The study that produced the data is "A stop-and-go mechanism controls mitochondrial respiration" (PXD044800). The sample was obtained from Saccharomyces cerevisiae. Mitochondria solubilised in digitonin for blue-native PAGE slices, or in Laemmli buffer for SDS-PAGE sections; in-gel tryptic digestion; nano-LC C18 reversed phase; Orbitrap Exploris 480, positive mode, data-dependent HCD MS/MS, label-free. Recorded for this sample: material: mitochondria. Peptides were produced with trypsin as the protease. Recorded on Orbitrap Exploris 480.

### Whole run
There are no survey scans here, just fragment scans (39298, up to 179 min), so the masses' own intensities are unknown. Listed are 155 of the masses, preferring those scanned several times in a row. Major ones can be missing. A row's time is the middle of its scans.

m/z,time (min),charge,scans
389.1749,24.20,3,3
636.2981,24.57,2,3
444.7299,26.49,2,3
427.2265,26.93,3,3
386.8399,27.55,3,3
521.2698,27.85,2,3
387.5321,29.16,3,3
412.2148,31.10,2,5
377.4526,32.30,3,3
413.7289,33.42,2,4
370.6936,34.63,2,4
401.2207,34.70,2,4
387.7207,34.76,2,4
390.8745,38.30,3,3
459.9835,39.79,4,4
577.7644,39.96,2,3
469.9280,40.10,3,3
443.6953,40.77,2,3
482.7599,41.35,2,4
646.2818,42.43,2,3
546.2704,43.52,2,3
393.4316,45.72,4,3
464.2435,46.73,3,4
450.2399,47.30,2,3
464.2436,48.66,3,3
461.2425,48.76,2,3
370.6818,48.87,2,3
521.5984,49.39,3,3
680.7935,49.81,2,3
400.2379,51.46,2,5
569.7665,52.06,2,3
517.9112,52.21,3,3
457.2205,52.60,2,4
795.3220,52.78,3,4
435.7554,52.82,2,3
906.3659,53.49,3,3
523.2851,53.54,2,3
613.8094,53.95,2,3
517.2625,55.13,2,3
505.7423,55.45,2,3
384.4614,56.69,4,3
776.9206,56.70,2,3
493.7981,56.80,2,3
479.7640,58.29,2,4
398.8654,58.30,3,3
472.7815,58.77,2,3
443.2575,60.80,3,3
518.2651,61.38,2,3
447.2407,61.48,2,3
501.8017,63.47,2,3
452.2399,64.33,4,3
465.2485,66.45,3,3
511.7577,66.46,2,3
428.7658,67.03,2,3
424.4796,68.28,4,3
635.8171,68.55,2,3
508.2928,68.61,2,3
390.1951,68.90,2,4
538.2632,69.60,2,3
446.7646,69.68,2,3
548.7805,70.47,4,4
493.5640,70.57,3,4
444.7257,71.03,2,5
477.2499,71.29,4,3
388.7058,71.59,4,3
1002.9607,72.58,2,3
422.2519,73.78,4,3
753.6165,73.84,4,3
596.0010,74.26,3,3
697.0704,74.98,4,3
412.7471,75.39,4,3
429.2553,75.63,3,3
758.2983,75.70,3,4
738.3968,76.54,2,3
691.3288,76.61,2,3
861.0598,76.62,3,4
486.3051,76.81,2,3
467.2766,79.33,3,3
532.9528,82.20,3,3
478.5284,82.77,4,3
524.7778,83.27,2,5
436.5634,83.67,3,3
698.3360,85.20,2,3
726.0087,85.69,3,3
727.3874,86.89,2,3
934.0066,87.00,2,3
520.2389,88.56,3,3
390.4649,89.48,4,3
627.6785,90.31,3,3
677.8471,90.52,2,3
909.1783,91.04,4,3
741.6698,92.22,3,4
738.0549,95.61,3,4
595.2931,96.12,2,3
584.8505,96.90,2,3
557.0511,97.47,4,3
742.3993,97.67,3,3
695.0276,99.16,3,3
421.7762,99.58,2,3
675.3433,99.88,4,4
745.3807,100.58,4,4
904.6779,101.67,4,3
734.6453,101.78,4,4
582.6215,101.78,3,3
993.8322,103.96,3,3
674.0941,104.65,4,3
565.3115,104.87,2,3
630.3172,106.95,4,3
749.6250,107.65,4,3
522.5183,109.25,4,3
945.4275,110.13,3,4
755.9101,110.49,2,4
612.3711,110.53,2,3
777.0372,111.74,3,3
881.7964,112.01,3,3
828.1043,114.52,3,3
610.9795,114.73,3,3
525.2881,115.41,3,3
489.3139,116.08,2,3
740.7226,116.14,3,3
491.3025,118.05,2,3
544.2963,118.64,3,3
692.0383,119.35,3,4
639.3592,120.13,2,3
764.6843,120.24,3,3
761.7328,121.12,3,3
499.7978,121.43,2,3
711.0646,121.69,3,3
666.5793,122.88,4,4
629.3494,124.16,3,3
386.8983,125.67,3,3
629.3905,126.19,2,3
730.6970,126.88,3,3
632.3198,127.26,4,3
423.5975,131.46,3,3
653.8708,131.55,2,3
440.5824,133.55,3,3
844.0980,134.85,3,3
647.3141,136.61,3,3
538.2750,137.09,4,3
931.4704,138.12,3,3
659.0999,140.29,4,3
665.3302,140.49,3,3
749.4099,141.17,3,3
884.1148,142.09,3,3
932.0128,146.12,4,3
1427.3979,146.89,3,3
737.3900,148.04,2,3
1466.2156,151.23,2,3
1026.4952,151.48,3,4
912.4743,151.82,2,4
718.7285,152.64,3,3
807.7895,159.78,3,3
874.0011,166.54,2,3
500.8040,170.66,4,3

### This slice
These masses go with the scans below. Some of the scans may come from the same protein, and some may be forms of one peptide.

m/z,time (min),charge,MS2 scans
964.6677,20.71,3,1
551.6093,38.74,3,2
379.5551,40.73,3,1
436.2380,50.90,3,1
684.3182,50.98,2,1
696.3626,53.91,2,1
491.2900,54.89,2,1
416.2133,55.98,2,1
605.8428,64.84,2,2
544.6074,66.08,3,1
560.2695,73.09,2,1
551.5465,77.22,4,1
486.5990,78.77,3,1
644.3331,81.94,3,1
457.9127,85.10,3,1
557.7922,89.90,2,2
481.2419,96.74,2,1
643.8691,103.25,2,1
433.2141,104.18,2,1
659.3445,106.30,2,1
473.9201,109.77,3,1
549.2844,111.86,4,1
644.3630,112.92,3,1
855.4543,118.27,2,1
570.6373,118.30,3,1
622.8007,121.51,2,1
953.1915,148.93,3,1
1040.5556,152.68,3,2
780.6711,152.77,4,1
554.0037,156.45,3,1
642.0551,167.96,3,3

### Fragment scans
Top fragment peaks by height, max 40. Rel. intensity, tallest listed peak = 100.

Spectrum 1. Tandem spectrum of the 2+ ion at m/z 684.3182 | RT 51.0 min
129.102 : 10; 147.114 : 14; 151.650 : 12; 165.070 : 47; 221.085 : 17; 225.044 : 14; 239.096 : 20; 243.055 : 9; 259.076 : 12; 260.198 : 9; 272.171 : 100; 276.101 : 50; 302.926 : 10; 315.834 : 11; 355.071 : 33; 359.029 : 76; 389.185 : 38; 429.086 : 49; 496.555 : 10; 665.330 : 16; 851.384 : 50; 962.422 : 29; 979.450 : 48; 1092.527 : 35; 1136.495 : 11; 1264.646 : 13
Interpreted peaks: 147.114: y1, 665.330: y7, 851.384: y9, 979.450: y10, 1092.527: y11, 276.101: b2, 389.185: b3, 129.102: y1-H2O, 962.422: y10-NH3, 259.076: b2-NH3
Proposed sequence: M[Oxidation]QLQGEMSASAAK (confidence 0.90)
Source protein: Mitochondrial oxaloacetate transport protein (OAC1, P32332)

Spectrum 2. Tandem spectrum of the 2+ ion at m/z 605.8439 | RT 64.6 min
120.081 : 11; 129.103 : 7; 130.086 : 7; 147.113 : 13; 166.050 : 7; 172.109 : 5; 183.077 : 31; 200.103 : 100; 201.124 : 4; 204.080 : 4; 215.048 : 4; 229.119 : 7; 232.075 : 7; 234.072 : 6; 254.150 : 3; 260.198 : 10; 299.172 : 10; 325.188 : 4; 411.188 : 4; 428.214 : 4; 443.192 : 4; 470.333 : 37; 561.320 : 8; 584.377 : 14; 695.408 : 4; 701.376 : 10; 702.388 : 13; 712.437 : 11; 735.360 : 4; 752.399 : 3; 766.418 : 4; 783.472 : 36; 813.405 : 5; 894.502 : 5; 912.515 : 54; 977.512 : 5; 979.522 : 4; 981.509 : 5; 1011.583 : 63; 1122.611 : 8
Interpreted peaks: 147.113: y1, 260.198: y2, 470.333: y4, 584.377: y5, 712.437: y6, 783.472: y7, 912.515: y8, 1011.583: y9, 200.103: b2, 299.172: b3, 428.214: b4, 129.103: y1-H2O, 130.086: y1-NH3, 695.408: y6-NH3, 894.502: y8-H2O, 1122.611: y10-NH3, 561.320: y10-H2O²⁺, 183.077: b2-NH3, 411.188: b4-NH3, 172.109: a2, 201.124: internal VE-CO, 229.119: internal VE, 325.188: internal NPI, 443.192: internal EAQN
Proposed sequence: AQVEAQNPIIK (confidence 0.99)
Source protein: Mitochondrial inner membrane i-AAA protease supercomplex subunit MGR1 (MGR1, P25573)

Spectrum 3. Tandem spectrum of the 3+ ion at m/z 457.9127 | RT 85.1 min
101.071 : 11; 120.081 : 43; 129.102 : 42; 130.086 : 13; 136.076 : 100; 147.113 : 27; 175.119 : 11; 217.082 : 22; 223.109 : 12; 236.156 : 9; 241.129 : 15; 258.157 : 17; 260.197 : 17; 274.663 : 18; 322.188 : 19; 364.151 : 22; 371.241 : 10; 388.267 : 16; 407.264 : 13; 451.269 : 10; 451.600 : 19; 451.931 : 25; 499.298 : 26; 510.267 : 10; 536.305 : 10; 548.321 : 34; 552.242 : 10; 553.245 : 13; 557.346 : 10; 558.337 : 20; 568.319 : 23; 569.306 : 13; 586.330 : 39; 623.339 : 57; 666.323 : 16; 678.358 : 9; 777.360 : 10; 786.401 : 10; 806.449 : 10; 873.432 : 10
Interpreted peaks: 147.113: y1, 260.197: y2, 407.264: y3, 536.305: y4, 623.339: y5, 786.401: y6, 873.432: y7, 258.157: b2, 371.241: b3, 499.298: b4, 586.330: b5, 129.102: y1-H2O, 130.086: y1-NH3, 241.129: b2-NH3, 568.319: b5-H2O, 569.306: b5-NH3, 558.337: a5, 217.082: internal SE, 364.151: internal SEF, 101.071: Q immonium, 120.081: F immonium, 136.076: Y immonium
Proposed sequence: TRLQSYSEFIK (confidence 0.99)
Source protein: Mitochondrial oxaloacetate transport protein (OAC1, P32332)

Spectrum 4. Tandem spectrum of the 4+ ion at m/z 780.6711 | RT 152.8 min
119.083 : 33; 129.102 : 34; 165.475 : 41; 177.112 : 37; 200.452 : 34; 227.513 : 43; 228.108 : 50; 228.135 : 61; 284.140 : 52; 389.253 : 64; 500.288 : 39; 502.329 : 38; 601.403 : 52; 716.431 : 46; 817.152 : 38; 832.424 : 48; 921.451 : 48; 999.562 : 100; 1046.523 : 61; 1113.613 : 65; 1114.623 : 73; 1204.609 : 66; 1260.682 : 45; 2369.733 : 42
Interpreted peaks: 389.253: y3, 502.329: y4, 601.403: y5, 716.431: y6, 999.562: y8, 500.288: y8²⁺, 1113.613: y9, 1046.523: b11-H2O, 228.135: internal GLG, 1114.623: y9 iso1
Proposed sequence: DGPALHLTASTISGLGVAVVM[Oxidation]NPWDVILTR (confidence 0.60)
Source protein: Mitochondrial oxaloacetate transport protein (OAC1, P32332), if the peptide is right

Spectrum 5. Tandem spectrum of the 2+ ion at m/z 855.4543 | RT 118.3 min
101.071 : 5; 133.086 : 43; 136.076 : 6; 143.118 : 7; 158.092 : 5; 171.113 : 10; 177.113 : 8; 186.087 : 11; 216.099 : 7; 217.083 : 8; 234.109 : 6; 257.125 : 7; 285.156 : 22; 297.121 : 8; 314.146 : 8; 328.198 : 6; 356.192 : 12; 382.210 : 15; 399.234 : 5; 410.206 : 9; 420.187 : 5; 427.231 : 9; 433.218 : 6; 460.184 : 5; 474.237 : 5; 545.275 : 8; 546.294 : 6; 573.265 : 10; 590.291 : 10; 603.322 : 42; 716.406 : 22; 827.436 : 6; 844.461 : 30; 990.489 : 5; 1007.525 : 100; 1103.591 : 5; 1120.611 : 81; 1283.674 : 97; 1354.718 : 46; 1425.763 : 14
Interpreted peaks: 433.218: y4, 546.294: y5, 603.322: y6, 716.406: y7, 844.461: y8, 1007.525: y9, 1120.611: y10, 1283.674: y11, 1354.718: y12, 1425.763: y13, 171.113: b2, 285.156: b3, 356.192: b4, 427.231: b5, 590.291: b6, 158.092: y1-NH3, 827.436: y8-NH3, 990.489: y9-NH3, 1103.591: y10-NH3, 410.206: b5-NH3, 573.265: b6-NH3, 143.118: a2, 328.198: a4, 399.234: a5, 186.087: internal NA, 257.125: internal NAA, 420.187: internal NAAY, 101.071: Q immonium, 136.076: Y immonium
Proposed sequence: GLNAAYIYQIGLNGSR (confidence 0.99)
Source protein: Mitochondrial oxaloacetate transport protein (OAC1, P32332)

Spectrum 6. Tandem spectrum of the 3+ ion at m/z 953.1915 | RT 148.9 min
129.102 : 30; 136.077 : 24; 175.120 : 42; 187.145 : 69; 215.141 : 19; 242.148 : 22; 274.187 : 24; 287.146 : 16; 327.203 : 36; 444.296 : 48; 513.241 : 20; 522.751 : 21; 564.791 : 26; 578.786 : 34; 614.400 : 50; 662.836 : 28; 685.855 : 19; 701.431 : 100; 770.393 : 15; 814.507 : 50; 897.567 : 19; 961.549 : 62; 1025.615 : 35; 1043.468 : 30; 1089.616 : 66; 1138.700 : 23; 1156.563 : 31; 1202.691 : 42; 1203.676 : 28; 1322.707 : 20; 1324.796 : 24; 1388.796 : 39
Interpreted peaks: 175.120: y1, 274.187: y2, 444.296: y4, 614.400: y6, 701.431: y7, 814.507: y8, 961.549: y9, 1089.616: y10, 1202.691: y11, 1388.796: y13, 215.141: b2, 685.855: b12²⁺, 1025.615: y10-CH4SO, 1138.700: y11-CH4SO, 1324.796: y13-CH4SO, 770.393: b14-NH3²⁺, 187.145: a2, 242.148: internal QL, 327.203: internal PTK
Proposed sequence: TLPTKPEM[Oxidation]QSQLVSVLQM[Oxidation]LSGLGLVR (confidence 0.90)
Source protein: Large ribosomal subunit protein uL10m (MRPL11, P36521)

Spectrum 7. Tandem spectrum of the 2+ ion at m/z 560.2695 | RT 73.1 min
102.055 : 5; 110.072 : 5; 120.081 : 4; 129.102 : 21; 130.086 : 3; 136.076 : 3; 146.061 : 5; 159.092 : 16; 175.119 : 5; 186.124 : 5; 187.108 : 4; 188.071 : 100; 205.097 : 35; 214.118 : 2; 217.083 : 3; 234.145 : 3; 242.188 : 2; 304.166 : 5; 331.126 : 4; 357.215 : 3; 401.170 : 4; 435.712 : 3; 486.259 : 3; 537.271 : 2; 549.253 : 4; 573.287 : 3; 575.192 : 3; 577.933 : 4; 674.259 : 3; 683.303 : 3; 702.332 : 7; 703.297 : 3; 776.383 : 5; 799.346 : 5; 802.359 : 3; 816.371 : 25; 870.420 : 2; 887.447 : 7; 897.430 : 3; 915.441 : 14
Interpreted peaks: 205.097: y1, 304.166: y2, 242.188: b2, 357.215: b3, 486.259: b4, 573.287: b5, 702.332: b6, 816.371: b7, 915.441: b8, 799.346: b7-NH3, 897.430: b8-H2O, 887.447: a8, 331.126: internal SEN, 102.055: E immonium, 159.092: W immonium
Proposed sequence: LKDESENVW (confidence 0.99)
Source protein: Cytochrome c oxidase assembly protein COX16, mitochondrial (COX16, P47081)

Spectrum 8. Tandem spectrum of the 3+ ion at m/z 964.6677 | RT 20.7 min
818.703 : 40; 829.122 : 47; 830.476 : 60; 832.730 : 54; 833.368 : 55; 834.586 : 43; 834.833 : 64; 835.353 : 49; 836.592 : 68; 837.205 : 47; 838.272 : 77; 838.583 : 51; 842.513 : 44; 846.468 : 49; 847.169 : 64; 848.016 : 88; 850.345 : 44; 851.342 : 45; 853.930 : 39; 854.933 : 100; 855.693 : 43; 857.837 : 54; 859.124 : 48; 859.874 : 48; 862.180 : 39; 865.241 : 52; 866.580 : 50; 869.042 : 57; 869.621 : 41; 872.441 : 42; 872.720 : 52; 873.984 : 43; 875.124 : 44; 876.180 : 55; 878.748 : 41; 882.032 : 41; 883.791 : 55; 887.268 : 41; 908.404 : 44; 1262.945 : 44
Interpreted peaks: none
Proposed sequence: none found

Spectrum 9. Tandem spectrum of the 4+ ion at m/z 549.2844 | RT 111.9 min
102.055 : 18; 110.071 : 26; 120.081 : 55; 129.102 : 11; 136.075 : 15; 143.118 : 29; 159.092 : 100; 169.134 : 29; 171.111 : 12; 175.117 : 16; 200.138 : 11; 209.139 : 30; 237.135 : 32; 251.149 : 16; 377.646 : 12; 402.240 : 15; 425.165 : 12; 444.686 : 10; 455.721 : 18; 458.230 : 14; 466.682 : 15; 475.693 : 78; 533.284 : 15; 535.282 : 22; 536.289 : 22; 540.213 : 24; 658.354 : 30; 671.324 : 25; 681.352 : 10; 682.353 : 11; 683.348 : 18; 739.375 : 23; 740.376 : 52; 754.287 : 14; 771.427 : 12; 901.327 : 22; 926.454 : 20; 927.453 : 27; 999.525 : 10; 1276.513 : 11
Interpreted peaks: 458.230: y4, 658.354: y6, 771.427: y7, 999.525: y9, 251.149: b2, 683.348: b18³⁺, 129.102: y1-H2O, 533.284: prec-CH4SO⁴⁺, 102.055: E immonium, 110.071: H immonium
Proposed sequence: IHIDVNEM[Oxidation]NIDLLSISSHK (confidence 0.90)
Source protein: Cysteine desulfurase, mitochondrial (NFS1, P25374)

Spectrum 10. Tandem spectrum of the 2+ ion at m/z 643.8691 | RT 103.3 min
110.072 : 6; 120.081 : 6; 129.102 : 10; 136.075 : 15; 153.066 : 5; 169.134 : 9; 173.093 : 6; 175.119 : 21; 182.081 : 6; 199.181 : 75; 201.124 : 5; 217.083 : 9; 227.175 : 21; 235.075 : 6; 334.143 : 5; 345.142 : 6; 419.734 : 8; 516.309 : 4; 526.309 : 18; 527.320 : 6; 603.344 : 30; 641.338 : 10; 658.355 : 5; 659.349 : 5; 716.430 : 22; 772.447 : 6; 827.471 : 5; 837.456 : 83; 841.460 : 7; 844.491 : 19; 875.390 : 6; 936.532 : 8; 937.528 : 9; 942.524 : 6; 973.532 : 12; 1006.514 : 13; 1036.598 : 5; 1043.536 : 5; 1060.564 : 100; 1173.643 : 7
Interpreted peaks: 175.119: y1, 516.309: y4, 603.344: y5, 716.430: y6, 844.491: y7, 973.532: y8, 1060.564: y9, 1173.643: y10, 227.175: b2, 1043.536: y9-NH3, 199.181: a2, 201.124: internal IS, 217.083: internal SE, 345.142: internal SEQ
Proposed sequence: LISEQLSIIDR (confidence 0.99)
Source protein: Cytochrome B translational activator CBS2 (CBS2, P14905)
Probably mixed in: LLDTDTSM[Oxidation]VVPVDTHIR, 3+, precursor 643.33. Ions: 526.309: y4, 641.338: y5, 837.456: y7, 936.532: y8

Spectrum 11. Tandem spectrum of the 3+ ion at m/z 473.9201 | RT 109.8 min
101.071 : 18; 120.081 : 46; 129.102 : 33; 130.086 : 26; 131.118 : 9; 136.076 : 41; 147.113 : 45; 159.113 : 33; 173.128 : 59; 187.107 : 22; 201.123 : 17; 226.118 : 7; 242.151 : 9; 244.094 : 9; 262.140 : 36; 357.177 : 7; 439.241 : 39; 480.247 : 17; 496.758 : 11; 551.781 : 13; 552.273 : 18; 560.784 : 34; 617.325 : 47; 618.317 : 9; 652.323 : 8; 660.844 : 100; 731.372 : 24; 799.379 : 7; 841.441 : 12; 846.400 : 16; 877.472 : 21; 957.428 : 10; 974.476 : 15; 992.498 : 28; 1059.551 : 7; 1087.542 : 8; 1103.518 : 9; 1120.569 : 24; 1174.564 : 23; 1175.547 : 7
Interpreted peaks: none
Proposed sequence: not identified

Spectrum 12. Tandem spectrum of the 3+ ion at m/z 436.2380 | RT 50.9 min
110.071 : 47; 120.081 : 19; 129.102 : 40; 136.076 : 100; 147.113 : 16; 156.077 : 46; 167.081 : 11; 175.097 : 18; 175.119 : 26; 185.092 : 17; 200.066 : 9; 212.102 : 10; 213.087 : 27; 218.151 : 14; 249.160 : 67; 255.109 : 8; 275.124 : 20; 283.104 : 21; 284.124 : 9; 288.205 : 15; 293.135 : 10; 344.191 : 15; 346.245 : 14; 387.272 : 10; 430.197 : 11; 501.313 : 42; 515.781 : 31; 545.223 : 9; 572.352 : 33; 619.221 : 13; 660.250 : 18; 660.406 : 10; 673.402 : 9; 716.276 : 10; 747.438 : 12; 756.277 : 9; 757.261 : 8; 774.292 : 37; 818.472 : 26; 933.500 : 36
Interpreted peaks: 147.113: y1, 218.151: y2, 346.245: y3, 660.406: y6, 747.438: y7, 818.472: y8, 933.500: y9, 515.781: y10²⁺, 344.191: y10³⁺, 129.102: y1-H2O, 249.160: a2, 284.124: internal PDA, 136.076: Y immonium
Proposed sequence: YLPDASSQVKAK (confidence 0.99)
Source protein: Non-selective voltage-gated ion channel 1 (POR1, P04840)

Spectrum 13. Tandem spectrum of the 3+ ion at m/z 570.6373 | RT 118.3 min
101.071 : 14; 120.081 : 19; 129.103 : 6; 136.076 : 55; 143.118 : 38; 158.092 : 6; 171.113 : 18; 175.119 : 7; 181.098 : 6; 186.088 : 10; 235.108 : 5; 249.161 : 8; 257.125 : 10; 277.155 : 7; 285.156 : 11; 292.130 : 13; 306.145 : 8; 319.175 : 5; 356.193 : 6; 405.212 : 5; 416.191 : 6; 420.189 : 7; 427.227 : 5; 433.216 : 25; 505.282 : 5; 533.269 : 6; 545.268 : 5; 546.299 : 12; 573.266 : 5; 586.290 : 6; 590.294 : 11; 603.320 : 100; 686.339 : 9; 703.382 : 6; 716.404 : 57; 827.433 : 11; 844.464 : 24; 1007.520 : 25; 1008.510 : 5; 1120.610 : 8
Same neutral mass as scan 5, in a different charge state and at about the same time. Shared peaks include scan 5's b6, y4, y5, y6, y7, y8, y9 and y10.
Interpreted peaks: 175.119: y1, 319.175: y3, 433.216: y4, 546.299: y5, 603.320: y6, 716.404: y7, 844.464: y8, 1007.520: y9, 1120.610: y10, 171.113: b2, 285.156: b3, 356.193: b4, 427.227: b5, 590.294: b6, 703.382: b7, 158.092: y1-NH3, 416.191: y4-NH3, 586.290: y6-NH3, 827.433: y8-NH3, 573.266: b6-NH3, 143.118: a2, 186.088: internal NA, 235.108: internal AY, 249.161: internal YI-CO, 257.125: internal NAA, 277.155: internal YI, 292.130: internal YQ, 306.145: internal AAY, 405.212: internal IYQ, 420.189: internal NAAY, 101.071: Q immonium, 136.076: Y immonium
Proposed sequence: GLNAAYIYQIGLNGSR (confidence 0.99)
Source protein: Mitochondrial oxaloacetate transport protein (OAC1, P32332)

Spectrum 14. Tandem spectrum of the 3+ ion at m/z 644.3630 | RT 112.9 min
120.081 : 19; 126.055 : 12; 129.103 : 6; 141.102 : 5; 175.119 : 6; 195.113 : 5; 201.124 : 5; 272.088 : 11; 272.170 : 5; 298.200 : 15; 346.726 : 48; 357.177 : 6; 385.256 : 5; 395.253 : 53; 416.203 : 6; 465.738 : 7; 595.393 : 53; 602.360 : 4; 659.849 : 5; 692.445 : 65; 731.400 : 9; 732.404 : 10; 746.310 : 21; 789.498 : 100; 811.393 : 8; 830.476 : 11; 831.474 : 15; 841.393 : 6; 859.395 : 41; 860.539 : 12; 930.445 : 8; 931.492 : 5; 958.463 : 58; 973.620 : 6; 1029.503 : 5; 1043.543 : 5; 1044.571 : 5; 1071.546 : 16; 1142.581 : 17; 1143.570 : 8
Interpreted peaks: 175.119: y1, 272.170: y2, 385.256: y3, 595.393: y5, 298.200: y5²⁺, 692.445: y6, 346.726: y6²⁺, 789.498: y7, 395.253: y7²⁺, 860.539: y8, 973.620: y9, 746.310: b7, 859.395: b8, 958.463: b9, 1071.546: b10, 1142.581: b11, 659.849: b13-H2O²⁺, 195.113: internal PP, 120.081: F immonium
Proposed sequence: FSTTHGDIVLAPPPIIPR (confidence 0.99)
Source protein: Mitochondrial inner membrane i-AAA protease supercomplex subunit MGR1 (MGR1, P25573)

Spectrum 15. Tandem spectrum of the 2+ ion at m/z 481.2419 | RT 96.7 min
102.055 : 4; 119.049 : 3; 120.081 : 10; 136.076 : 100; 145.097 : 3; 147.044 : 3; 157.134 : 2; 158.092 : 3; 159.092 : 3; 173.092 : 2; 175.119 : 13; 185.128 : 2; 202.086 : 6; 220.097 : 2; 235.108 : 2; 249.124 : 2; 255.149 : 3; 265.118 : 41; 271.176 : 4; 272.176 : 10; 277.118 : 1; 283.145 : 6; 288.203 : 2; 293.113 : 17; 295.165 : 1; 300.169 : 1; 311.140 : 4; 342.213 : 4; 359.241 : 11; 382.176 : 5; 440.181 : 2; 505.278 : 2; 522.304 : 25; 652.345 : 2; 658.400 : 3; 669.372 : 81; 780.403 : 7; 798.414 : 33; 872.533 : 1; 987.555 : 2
Interpreted peaks: 175.119: y1, 288.203: y2, 359.241: y3, 522.304: y4, 669.372: y5, 798.414: y6, 293.113: b2, 440.181: b3, 158.092: y1-NH3, 271.176: y2-NH3, 342.213: y3-NH3, 505.278: y4-NH3, 652.345: y5-NH3, 780.403: y6-H2O, 265.118: a2, 157.134: internal AL-CO, 185.128: internal AL, 235.108: internal YA, 249.124: internal EF-CO, 277.118: internal EF, 283.145: internal FY-CO, 311.140: internal FY, 382.176: internal FYA, 102.055: E immonium, 120.081: F immonium, 136.076: Y immonium
Proposed sequence: YEFYALR (confidence 0.99)
Source protein: Small ribosomal subunit protein mS23 (RSM25, P40496)

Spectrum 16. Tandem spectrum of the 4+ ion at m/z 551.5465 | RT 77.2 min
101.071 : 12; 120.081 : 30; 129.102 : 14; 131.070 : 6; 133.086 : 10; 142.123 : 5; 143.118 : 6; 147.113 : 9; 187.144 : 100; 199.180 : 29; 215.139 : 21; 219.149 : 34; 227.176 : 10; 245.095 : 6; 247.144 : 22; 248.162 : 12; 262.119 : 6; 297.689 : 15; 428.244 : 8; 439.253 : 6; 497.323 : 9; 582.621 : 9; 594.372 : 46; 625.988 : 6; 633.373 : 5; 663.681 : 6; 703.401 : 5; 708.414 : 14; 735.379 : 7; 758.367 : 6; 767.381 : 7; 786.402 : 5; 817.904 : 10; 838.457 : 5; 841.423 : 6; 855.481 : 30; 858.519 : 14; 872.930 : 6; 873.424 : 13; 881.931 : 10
Interpreted peaks: 147.113: y1, 248.162: y2, 703.401: y6, 767.381: y13²⁺, 817.904: y14²⁺, 881.931: y15²⁺, 625.988: y16³⁺, 663.681: y17³⁺, 215.139: b2, 129.102: y1-H2O, 735.379: y13-CH4SO²⁺, 872.930: y15-H2O²⁺, 873.424: y15-NH3²⁺, 187.144: a2, 101.071: Q immonium
Proposed sequence: TILIQTHEM[Oxidation]TTSKDNILTK (confidence 0.90)
Source protein: Altered inheritance of mitochondria protein 24, mitochondrial (AIM24, P47127)

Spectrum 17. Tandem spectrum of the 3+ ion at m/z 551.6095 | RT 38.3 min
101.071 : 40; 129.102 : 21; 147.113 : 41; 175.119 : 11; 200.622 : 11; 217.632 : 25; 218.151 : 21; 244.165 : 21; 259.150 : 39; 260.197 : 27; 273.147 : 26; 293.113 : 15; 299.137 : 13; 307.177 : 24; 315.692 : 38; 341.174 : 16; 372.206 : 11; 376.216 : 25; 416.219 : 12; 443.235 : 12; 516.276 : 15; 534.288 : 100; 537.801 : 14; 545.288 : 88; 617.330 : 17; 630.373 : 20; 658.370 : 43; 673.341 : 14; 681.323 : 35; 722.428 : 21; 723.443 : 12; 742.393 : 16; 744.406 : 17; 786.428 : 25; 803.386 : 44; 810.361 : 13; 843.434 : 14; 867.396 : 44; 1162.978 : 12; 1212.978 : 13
Interpreted peaks: 147.113: y1, 218.151: y2, 376.216: y4, 534.288: y6, 681.323: y7, 810.361: y8, 867.396: y9, 545.288: b4, 273.147: b4²⁺, 658.370: b5, 786.428: b6, 843.434: b7, 129.102: y1-H2O, 516.276: y6-H2O, 803.386: y9-CH4SO, 722.428: b6-CH4SO, 630.373: a5, 101.071: Q immonium
Proposed sequence: IRM[Oxidation]QLQGEM[Oxidation]SASAAK (confidence 0.99)
Source protein: Mitochondrial oxaloacetate transport protein (OAC1, P32332)

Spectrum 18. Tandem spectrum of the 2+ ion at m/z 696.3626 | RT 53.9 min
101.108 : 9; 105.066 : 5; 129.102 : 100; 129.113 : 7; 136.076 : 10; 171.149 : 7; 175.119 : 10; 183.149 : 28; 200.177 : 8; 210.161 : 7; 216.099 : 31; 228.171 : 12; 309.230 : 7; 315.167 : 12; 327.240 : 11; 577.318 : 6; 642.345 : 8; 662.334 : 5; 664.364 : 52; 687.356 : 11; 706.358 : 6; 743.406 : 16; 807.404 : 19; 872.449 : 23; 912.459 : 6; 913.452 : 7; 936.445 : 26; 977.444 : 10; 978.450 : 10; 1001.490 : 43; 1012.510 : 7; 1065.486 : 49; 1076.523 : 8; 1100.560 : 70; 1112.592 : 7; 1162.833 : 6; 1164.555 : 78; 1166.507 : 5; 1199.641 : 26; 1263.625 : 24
Interpreted peaks: 175.119: y1, 577.318: y5, 706.358: y6, 807.404: y7, 936.445: y8, 1065.486: y9, 1164.555: y10, 1263.625: y11, 228.171: b2, 327.240: b3, 743.406: y7-CH4SO, 872.449: y8-CH4SO, 1001.490: y9-CH4SO, 1100.560: y10-CH4SO, 210.161: b2-H2O, 309.230: b3-H2O, 101.108: a1, 200.177: a2, 664.364: prec-CH4SO²⁺, 687.356: prec-H2O²⁺, 129.113: R immonium
Proposed sequence: KVVEETELM[Oxidation]AAR (confidence 0.99)
Source protein: Small ribosomal subunit protein mS23 (RSM25, P40496)

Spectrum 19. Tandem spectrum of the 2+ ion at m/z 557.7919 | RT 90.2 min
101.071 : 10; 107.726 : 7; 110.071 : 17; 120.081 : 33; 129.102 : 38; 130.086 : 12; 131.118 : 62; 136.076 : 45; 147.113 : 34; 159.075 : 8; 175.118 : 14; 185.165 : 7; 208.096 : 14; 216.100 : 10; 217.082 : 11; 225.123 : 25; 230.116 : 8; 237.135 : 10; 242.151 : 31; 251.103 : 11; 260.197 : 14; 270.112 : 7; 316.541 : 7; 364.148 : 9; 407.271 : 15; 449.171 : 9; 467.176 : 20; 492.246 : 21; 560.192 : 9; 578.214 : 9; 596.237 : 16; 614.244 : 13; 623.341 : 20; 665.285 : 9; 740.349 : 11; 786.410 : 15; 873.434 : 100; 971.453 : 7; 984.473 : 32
Relative to scan 3, this peptide measures about 257.15 Da lighter. Shared peaks include scan 3's y1, y2, y3, y5, y6 and y7. Moved by the same mass: scan 3's b4 to 242.151 (b2 here).
Interpreted peaks: 147.113: y1, 260.197: y2, 407.271: y3, 623.341: y5, 786.410: y6, 873.434: y7, 242.151: b2, 492.246: b4, 129.102: y1-H2O, 130.086: y1-NH3, 984.473: y8-NH3, 225.123: b2-NH3, 216.100: internal QS, 217.082: internal SE, 251.103: internal SY, 364.148: internal SEF, 467.176: internal SYSE, 101.071: Q immonium, 120.081: F immonium, 136.076: Y immonium
Proposed sequence: LQSYSEFIK (confidence 0.99)
Source protein: Mitochondrial oxaloacetate transport protein (OAC1, P32332)

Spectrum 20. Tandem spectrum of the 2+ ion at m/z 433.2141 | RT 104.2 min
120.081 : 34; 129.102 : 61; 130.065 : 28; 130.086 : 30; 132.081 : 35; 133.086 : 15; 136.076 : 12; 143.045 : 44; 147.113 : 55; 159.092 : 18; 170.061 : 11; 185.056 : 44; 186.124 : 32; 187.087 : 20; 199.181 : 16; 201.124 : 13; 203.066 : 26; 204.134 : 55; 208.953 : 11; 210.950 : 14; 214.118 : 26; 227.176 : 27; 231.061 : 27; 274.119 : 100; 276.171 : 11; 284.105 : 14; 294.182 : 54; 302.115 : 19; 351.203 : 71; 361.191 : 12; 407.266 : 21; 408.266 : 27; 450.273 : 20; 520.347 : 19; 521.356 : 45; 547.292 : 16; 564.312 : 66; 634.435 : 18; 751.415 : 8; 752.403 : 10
Interpreted peaks: 147.113: y1, 204.134: y2, 351.203: y3, 450.273: y4, 564.312: y5, 302.115: b2, 129.102: y1-H2O, 130.086: y1-NH3, 186.124: y2-H2O, 547.292: y5-NH3, 284.105: b2-H2O, 274.119: a2, 214.118: internal NV, 120.081: F immonium, 159.092: W immonium
Proposed sequence: DWNVFGK (confidence 0.99)
Source protein: Altered inheritance of mitochondria protein 24, mitochondrial (AIM24, P47127)

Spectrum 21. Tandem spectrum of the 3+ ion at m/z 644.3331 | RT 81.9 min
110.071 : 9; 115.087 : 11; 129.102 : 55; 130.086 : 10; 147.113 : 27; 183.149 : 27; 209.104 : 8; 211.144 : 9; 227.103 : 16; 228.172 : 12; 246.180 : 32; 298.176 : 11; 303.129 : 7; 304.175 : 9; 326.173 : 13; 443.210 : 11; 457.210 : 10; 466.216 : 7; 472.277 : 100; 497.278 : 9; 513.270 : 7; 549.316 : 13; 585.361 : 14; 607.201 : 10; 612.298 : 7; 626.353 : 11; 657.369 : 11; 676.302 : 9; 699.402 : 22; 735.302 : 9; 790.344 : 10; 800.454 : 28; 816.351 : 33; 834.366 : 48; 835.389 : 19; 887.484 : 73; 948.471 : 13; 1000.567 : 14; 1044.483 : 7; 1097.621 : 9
Interpreted peaks: 147.113: y1, 246.180: y2, 472.277: y4, 585.361: y5, 699.402: y6, 800.454: y7, 887.484: y8, 1000.567: y9, 1097.621: y10, 549.316: y10²⁺, 228.172: b2, 676.302: b6, 834.366: b8, 466.216: b9²⁺, 129.102: y1-H2O, 130.086: y1-NH3, 211.144: b2-NH3, 326.173: b3-NH3, 612.298: b6-CH4SO, 816.351: b8-H2O, 457.210: b9-H2O²⁺, 227.103: internal PE, 298.176: internal PLS, 303.129: internal STN, 513.270: internal PLSTN, 626.353: internal PLSTNI
Proposed sequence: VKDAM[Oxidation]N[Deamidated]GTPLSTNIPEVK (confidence 0.95)
Source protein: Mitochondrial inner membrane i-AAA protease supercomplex subunit MGR1 (MGR1, P25573)

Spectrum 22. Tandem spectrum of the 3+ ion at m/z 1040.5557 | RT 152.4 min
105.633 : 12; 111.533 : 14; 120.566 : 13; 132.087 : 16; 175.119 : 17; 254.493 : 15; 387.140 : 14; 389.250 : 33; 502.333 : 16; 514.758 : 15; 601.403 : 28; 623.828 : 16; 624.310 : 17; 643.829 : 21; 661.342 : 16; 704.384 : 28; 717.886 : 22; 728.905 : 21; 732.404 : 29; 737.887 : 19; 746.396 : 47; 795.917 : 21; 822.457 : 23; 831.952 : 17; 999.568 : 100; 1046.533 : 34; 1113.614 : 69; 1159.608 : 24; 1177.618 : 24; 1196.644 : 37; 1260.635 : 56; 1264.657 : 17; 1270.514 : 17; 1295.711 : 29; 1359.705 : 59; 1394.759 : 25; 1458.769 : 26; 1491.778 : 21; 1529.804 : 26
Interpreted peaks: 175.119: y1, 389.250: y3, 502.333: y4, 601.403: y5, 999.568: y8, 1113.614: y9, 1260.635: y10, 1359.705: y11, 1458.769: y12, 1529.804: y13, 704.384: b7, 1177.618: b12, 1264.657: b13, 661.342: b14²⁺, 717.886: b15²⁺, 1491.778: b16, 746.396: b16²⁺, 795.917: b17²⁺, 1196.644: y10-CH4SO, 1295.711: y11-CH4SO, 1046.533: b11-H2O, 1159.608: b12-H2O, 623.828: b13-H2O²⁺, 822.457: b18-H2O²⁺
Proposed sequence: DGPALHLTASTISGLGVAVVM[Oxidation]NPWDVILTR (confidence 0.99)
Source protein: Mitochondrial oxaloacetate transport protein (OAC1, P32332)

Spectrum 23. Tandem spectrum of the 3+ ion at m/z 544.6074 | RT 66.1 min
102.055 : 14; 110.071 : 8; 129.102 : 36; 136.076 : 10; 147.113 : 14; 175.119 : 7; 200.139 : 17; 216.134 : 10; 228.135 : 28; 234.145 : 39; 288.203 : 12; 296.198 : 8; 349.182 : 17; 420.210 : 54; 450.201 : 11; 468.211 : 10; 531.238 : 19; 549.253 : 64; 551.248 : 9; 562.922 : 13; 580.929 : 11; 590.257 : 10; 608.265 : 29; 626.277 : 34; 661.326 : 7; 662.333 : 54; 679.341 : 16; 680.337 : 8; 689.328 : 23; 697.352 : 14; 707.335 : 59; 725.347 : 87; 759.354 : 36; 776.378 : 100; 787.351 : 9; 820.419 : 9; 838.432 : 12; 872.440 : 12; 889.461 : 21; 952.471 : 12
Interpreted peaks: none
Proposed sequence: no peptide assigned

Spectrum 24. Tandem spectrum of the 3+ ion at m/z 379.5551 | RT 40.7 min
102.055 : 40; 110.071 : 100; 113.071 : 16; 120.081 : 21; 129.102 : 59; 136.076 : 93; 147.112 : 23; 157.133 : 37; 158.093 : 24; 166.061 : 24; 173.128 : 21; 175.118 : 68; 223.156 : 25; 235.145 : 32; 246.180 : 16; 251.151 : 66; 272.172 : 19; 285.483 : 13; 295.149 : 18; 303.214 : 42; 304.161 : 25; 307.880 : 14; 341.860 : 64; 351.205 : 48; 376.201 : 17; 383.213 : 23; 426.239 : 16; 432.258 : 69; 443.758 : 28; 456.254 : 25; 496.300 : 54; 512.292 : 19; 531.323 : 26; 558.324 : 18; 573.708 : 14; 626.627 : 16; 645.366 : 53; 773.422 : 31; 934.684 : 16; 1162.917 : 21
Interpreted peaks: 175.118: y1, 303.214: y2, 432.258: y3, 531.323: y4, 645.366: y5, 773.422: y6, 443.758: y7²⁺, 512.292: y8²⁺, 341.860: y8³⁺, 251.151: b2, 158.093: y1-NH3, 223.156: a2, 102.055: E immonium, 110.071: H immonium
Proposed sequence: LHLQNVEKR (confidence 0.99)
Source protein: Mitochondrial inner membrane i-AAA protease supercomplex subunit MGR1 (MGR1, P25573)

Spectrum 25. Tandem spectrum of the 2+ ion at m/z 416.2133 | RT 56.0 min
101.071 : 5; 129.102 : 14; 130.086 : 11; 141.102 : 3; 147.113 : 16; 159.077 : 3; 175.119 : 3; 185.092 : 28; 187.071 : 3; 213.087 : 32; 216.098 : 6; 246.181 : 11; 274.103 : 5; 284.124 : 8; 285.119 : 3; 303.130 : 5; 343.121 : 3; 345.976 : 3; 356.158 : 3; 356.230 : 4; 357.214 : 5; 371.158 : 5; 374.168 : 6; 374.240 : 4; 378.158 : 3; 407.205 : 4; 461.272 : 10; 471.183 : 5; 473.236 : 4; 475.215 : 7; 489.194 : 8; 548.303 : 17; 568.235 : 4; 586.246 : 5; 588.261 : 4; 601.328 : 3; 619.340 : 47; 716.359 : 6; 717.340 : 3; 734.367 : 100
Interpreted peaks: 147.113: y1, 246.181: y2, 374.240: y3, 461.272: y4, 548.303: y5, 619.340: y6, 734.367: y7, 213.087: b2, 284.124: b3, 371.158: b4, 586.246: b6, 129.102: y1-H2O, 130.086: y1-NH3, 356.230: y3-H2O, 357.214: y3-NH3, 601.328: y6-H2O, 716.359: y7-H2O, 717.340: y7-NH3, 568.235: b6-H2O, 185.092: a2, 407.205: prec-H2O²⁺, 159.077: internal AS, 187.071: internal DA, 216.098: internal SQ, 274.103: internal DAS, 285.119: internal SSQ-H2O, 303.130: internal SSQ, 374.168: internal ASSQ, 101.071: Q immonium
Proposed sequence: PDASSQVK (confidence 0.99)
Source protein: Non-selective voltage-gated ion channel 1 (POR1, P04840)

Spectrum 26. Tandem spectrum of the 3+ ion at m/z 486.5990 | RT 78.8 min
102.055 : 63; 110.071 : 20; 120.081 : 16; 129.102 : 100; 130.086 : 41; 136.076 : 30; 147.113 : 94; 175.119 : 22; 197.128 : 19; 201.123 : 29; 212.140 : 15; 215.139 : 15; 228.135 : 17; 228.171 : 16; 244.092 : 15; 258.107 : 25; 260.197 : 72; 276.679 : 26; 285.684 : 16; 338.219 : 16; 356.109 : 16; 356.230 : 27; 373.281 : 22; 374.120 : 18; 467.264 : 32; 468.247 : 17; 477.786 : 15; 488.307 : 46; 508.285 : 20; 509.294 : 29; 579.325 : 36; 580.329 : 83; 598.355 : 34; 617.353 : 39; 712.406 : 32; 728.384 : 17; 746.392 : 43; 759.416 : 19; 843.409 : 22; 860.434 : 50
Interpreted peaks: 147.113: y1, 260.197: y2, 373.281: y3, 488.307: y4, 617.353: y5, 746.392: y6, 860.434: y7, 228.171: b2, 356.230: b3, 598.355: b5, 712.406: b6, 129.102: y1-H2O, 130.086: y1-NH3, 728.384: y6-H2O, 843.409: y7-NH3, 338.219: b3-H2O, 467.264: b4-H2O, 468.247: b4-NH3, 228.135: internal VQ, 244.092: internal NE, 258.107: internal QE, 356.109: internal EED-H2O, 374.120: internal EED, 102.055: E immonium
Proposed sequence: KVQEINEEDILK (confidence 0.99)
Source protein: Cytochrome c oxidase assembly protein COX16, mitochondrial (COX16, P47081)

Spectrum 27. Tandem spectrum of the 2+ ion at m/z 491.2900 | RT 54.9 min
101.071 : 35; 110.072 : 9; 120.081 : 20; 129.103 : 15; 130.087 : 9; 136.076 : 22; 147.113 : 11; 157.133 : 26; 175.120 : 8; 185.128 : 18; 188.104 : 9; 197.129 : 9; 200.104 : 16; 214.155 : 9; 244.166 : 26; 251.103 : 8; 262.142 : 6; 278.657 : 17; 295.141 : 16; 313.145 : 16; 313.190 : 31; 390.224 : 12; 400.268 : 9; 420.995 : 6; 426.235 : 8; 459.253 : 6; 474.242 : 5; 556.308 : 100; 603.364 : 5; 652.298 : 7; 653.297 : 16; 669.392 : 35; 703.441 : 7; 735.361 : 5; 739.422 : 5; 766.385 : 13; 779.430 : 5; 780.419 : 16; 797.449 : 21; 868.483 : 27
Interpreted peaks: 147.113: y1, 244.166: y2, 459.253: y4, 556.308: y5, 278.657: y5²⁺, 669.392: y6, 797.449: y7, 868.483: y8, 185.128: b2, 313.190: b3, 129.103: y1-H2O, 130.087: y1-NH3, 779.430: y7-H2O, 780.419: y7-NH3, 390.224: y7-H2O²⁺, 426.235: y8-NH3²⁺, 157.133: a2, 200.104: internal AQ, 101.071: Q immonium
Proposed sequence: IAQLPSQPK (confidence 0.99)
Source protein: Cytochrome B translational activator CBS2 (CBS2, P14905)

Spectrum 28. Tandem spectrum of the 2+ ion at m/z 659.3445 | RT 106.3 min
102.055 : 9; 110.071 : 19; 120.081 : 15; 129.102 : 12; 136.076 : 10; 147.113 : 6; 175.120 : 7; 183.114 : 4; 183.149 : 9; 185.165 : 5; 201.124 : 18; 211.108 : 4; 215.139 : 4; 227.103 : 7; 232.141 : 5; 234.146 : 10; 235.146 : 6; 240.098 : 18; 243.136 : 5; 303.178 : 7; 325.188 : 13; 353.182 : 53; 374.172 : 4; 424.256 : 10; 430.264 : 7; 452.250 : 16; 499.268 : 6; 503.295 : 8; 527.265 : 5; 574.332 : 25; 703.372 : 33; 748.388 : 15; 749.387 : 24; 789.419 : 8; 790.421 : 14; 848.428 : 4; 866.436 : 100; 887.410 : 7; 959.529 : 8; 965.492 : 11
Interpreted peaks: 175.120: y1, 232.141: y2, 303.178: y3, 503.295: y5, 574.332: y6, 703.372: y7, 866.436: y8, 240.098: b2, 353.182: b3, 452.250: b4, 848.428: y8-H2O, 325.188: a3, 424.256: a4, 183.114: internal SL-H2O, 201.124: internal SL, 102.055: E immonium, 136.076: Y immonium
Proposed sequence: [Gln->pyro-Glu]-QQLVYEASLAGR (confidence 0.99)
Source protein: Cytochrome c oxidase assembly protein COX16, mitochondrial (COX16, P47081)

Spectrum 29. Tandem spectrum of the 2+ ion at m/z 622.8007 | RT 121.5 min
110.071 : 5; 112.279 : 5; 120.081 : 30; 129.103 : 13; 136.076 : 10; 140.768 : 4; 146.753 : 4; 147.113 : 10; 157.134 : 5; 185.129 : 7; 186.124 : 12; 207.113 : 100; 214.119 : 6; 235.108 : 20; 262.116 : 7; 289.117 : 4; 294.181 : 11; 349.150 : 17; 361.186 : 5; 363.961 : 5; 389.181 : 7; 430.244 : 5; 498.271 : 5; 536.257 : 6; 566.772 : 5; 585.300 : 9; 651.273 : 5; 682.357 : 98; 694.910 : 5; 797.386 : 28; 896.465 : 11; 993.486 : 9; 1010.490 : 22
Interpreted peaks: 147.113: y1, 294.181: y2, 498.271: y4, 585.300: y5, 682.357: y6, 797.386: y7, 1010.490: y9, 235.108: b2, 349.150: b3, 129.103: y1-H2O, 207.113: a2, 186.124: internal NV-CO, 214.119: internal NV, 262.116: internal FN, 361.186: internal FNV, 389.181: internal PSGF, 120.081: F immonium
Proposed sequence: SFNVDPSGFFK (confidence 0.99)
Source protein: Mitochondrial nuclease (NUC1, P08466)

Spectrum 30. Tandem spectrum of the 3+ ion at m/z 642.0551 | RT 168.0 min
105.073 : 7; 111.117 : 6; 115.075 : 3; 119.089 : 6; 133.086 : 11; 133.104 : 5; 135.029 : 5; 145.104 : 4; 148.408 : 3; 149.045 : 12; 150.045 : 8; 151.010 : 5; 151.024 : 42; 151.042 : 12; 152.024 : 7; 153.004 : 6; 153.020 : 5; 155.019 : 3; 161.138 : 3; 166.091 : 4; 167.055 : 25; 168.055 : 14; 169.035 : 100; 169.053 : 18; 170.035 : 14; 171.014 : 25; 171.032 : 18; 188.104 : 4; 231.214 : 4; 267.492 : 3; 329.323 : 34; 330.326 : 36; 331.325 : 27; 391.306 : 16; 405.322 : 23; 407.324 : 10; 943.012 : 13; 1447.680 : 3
Interpreted peaks: none
Proposed sequence: no confident match

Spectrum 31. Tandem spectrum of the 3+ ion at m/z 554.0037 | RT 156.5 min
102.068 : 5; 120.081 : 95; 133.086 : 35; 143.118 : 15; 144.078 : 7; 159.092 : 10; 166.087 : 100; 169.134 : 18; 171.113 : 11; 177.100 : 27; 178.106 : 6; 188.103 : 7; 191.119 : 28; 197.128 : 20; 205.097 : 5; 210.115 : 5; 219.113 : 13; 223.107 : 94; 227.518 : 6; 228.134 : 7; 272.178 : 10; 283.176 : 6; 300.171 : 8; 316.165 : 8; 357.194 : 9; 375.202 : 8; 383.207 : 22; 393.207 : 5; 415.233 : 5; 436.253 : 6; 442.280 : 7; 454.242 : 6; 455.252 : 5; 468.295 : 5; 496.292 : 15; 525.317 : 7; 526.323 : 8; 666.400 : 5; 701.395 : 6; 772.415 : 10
Interpreted peaks: none
Proposed sequence: unassigned

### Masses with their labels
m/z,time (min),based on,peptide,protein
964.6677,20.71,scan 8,unknown,-
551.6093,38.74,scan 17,IRM[Oxidation]QLQGEM[Oxidation]SASAAK,OAC1
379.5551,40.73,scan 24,LHLQNVEKR,MGR1
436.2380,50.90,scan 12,YLPDASSQVKAK,POR1
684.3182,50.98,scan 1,M[Oxidation]QLQGEMSASAAK,OAC1
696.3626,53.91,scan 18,KVVEETELM[Oxidation]AAR,RSM25
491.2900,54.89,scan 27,IAQLPSQPK,CBS2
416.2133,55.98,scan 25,PDASSQVK,POR1
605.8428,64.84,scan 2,AQVEAQNPIIK,MGR1
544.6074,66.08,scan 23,unknown,-
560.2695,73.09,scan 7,LKDESENVW,COX16
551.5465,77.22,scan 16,TILIQTHEM[Oxidation]TTSKDNILTK,AIM24
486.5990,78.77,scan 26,KVQEINEEDILK,COX16
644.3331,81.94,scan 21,VKDAM[Oxidation]N[Deamidated]GTPLSTNIPEVK,MGR1
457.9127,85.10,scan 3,TRLQSYSEFIK,OAC1
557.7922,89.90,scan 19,LQSYSEFIK,OAC1
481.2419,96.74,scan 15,YEFYALR,RSM25
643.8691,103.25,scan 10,LISEQLSIIDR,CBS2
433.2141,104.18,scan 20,DWNVFGK,AIM24
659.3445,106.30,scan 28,[Gln->pyro-Glu]-QQLVYEASLAGR,COX16
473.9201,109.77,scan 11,unknown,-
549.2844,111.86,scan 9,IHIDVNEM[Oxidation]NIDLLSISSHK,NFS1
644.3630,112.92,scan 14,FSTTHGDIVLAPPPIIPR,MGR1
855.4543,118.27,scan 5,GLNAAYIYQIGLNGSR,OAC1
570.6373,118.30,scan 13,GLNAAYIYQIGLNGSR,OAC1
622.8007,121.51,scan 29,SFNVDPSGFFK,NUC1
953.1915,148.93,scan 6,TLPTKPEM[Oxidation]QSQLVSVLQM[Oxidation]LSGLGLVR,MRPL11
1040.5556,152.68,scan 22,DGPALHLTASTISGLGVAVVM[Oxidation]NPWDVILTR,OAC1
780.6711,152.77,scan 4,DGPALHLTASTISGLGVAVVM[Oxidation]NPWDVILTR (uncertain),"OAC1, if the peptide is right"
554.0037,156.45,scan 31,unknown,-
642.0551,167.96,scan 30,unknown,-

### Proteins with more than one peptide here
- Scans 1, 3, 5, 13, 17, 19 and 22: 6 peptides of Mitochondrial oxaloacetate transport protein (OAC1, P32332). These scans cover residues 48-62, 86-101, 154-164 and 227-256 of its 324 residues. Scan 4 may belong here too.
- Scans 2, 14, 21 and 24: 4 peptides of Mitochondrial inner membrane i-AAA protease supercomplex subunit MGR1 (MGR1, P25573). These scans cover residues 125-142, 211-228, 236-246 and 312-320 of its 417 residues.
- Scans 7, 26 and 28: 3 peptides of Cytochrome c oxidase assembly protein COX16, mitochondrial (COX16, P47081). These scans cover residues 13-24, 66-77 and 110-118 of its 118 residues.
- Scans 10 and 27: 2 peptides of Cytochrome B translational activator CBS2 (CBS2, P14905). These scans cover residues 24-32 and 284-294 of its 389 residues.
- Scans 12 and 25: 2 peptides of Non-selective voltage-gated ion channel 1 (POR1, P04840). These scans cover residues 225-236 of its 283 residues.
- Scans 15 and 18: 2 peptides of Small ribosomal subunit protein mS23 (RSM25, P40496). These scans cover residues 174-180 and 223-234 of its 264 residues.
- Scans 16 and 20: 2 peptides of Altered inheritance of mitochondria protein 24, mitochondrial (AIM24, P47127). These scans cover residues 149-155 and 316-334 of its 394 residues.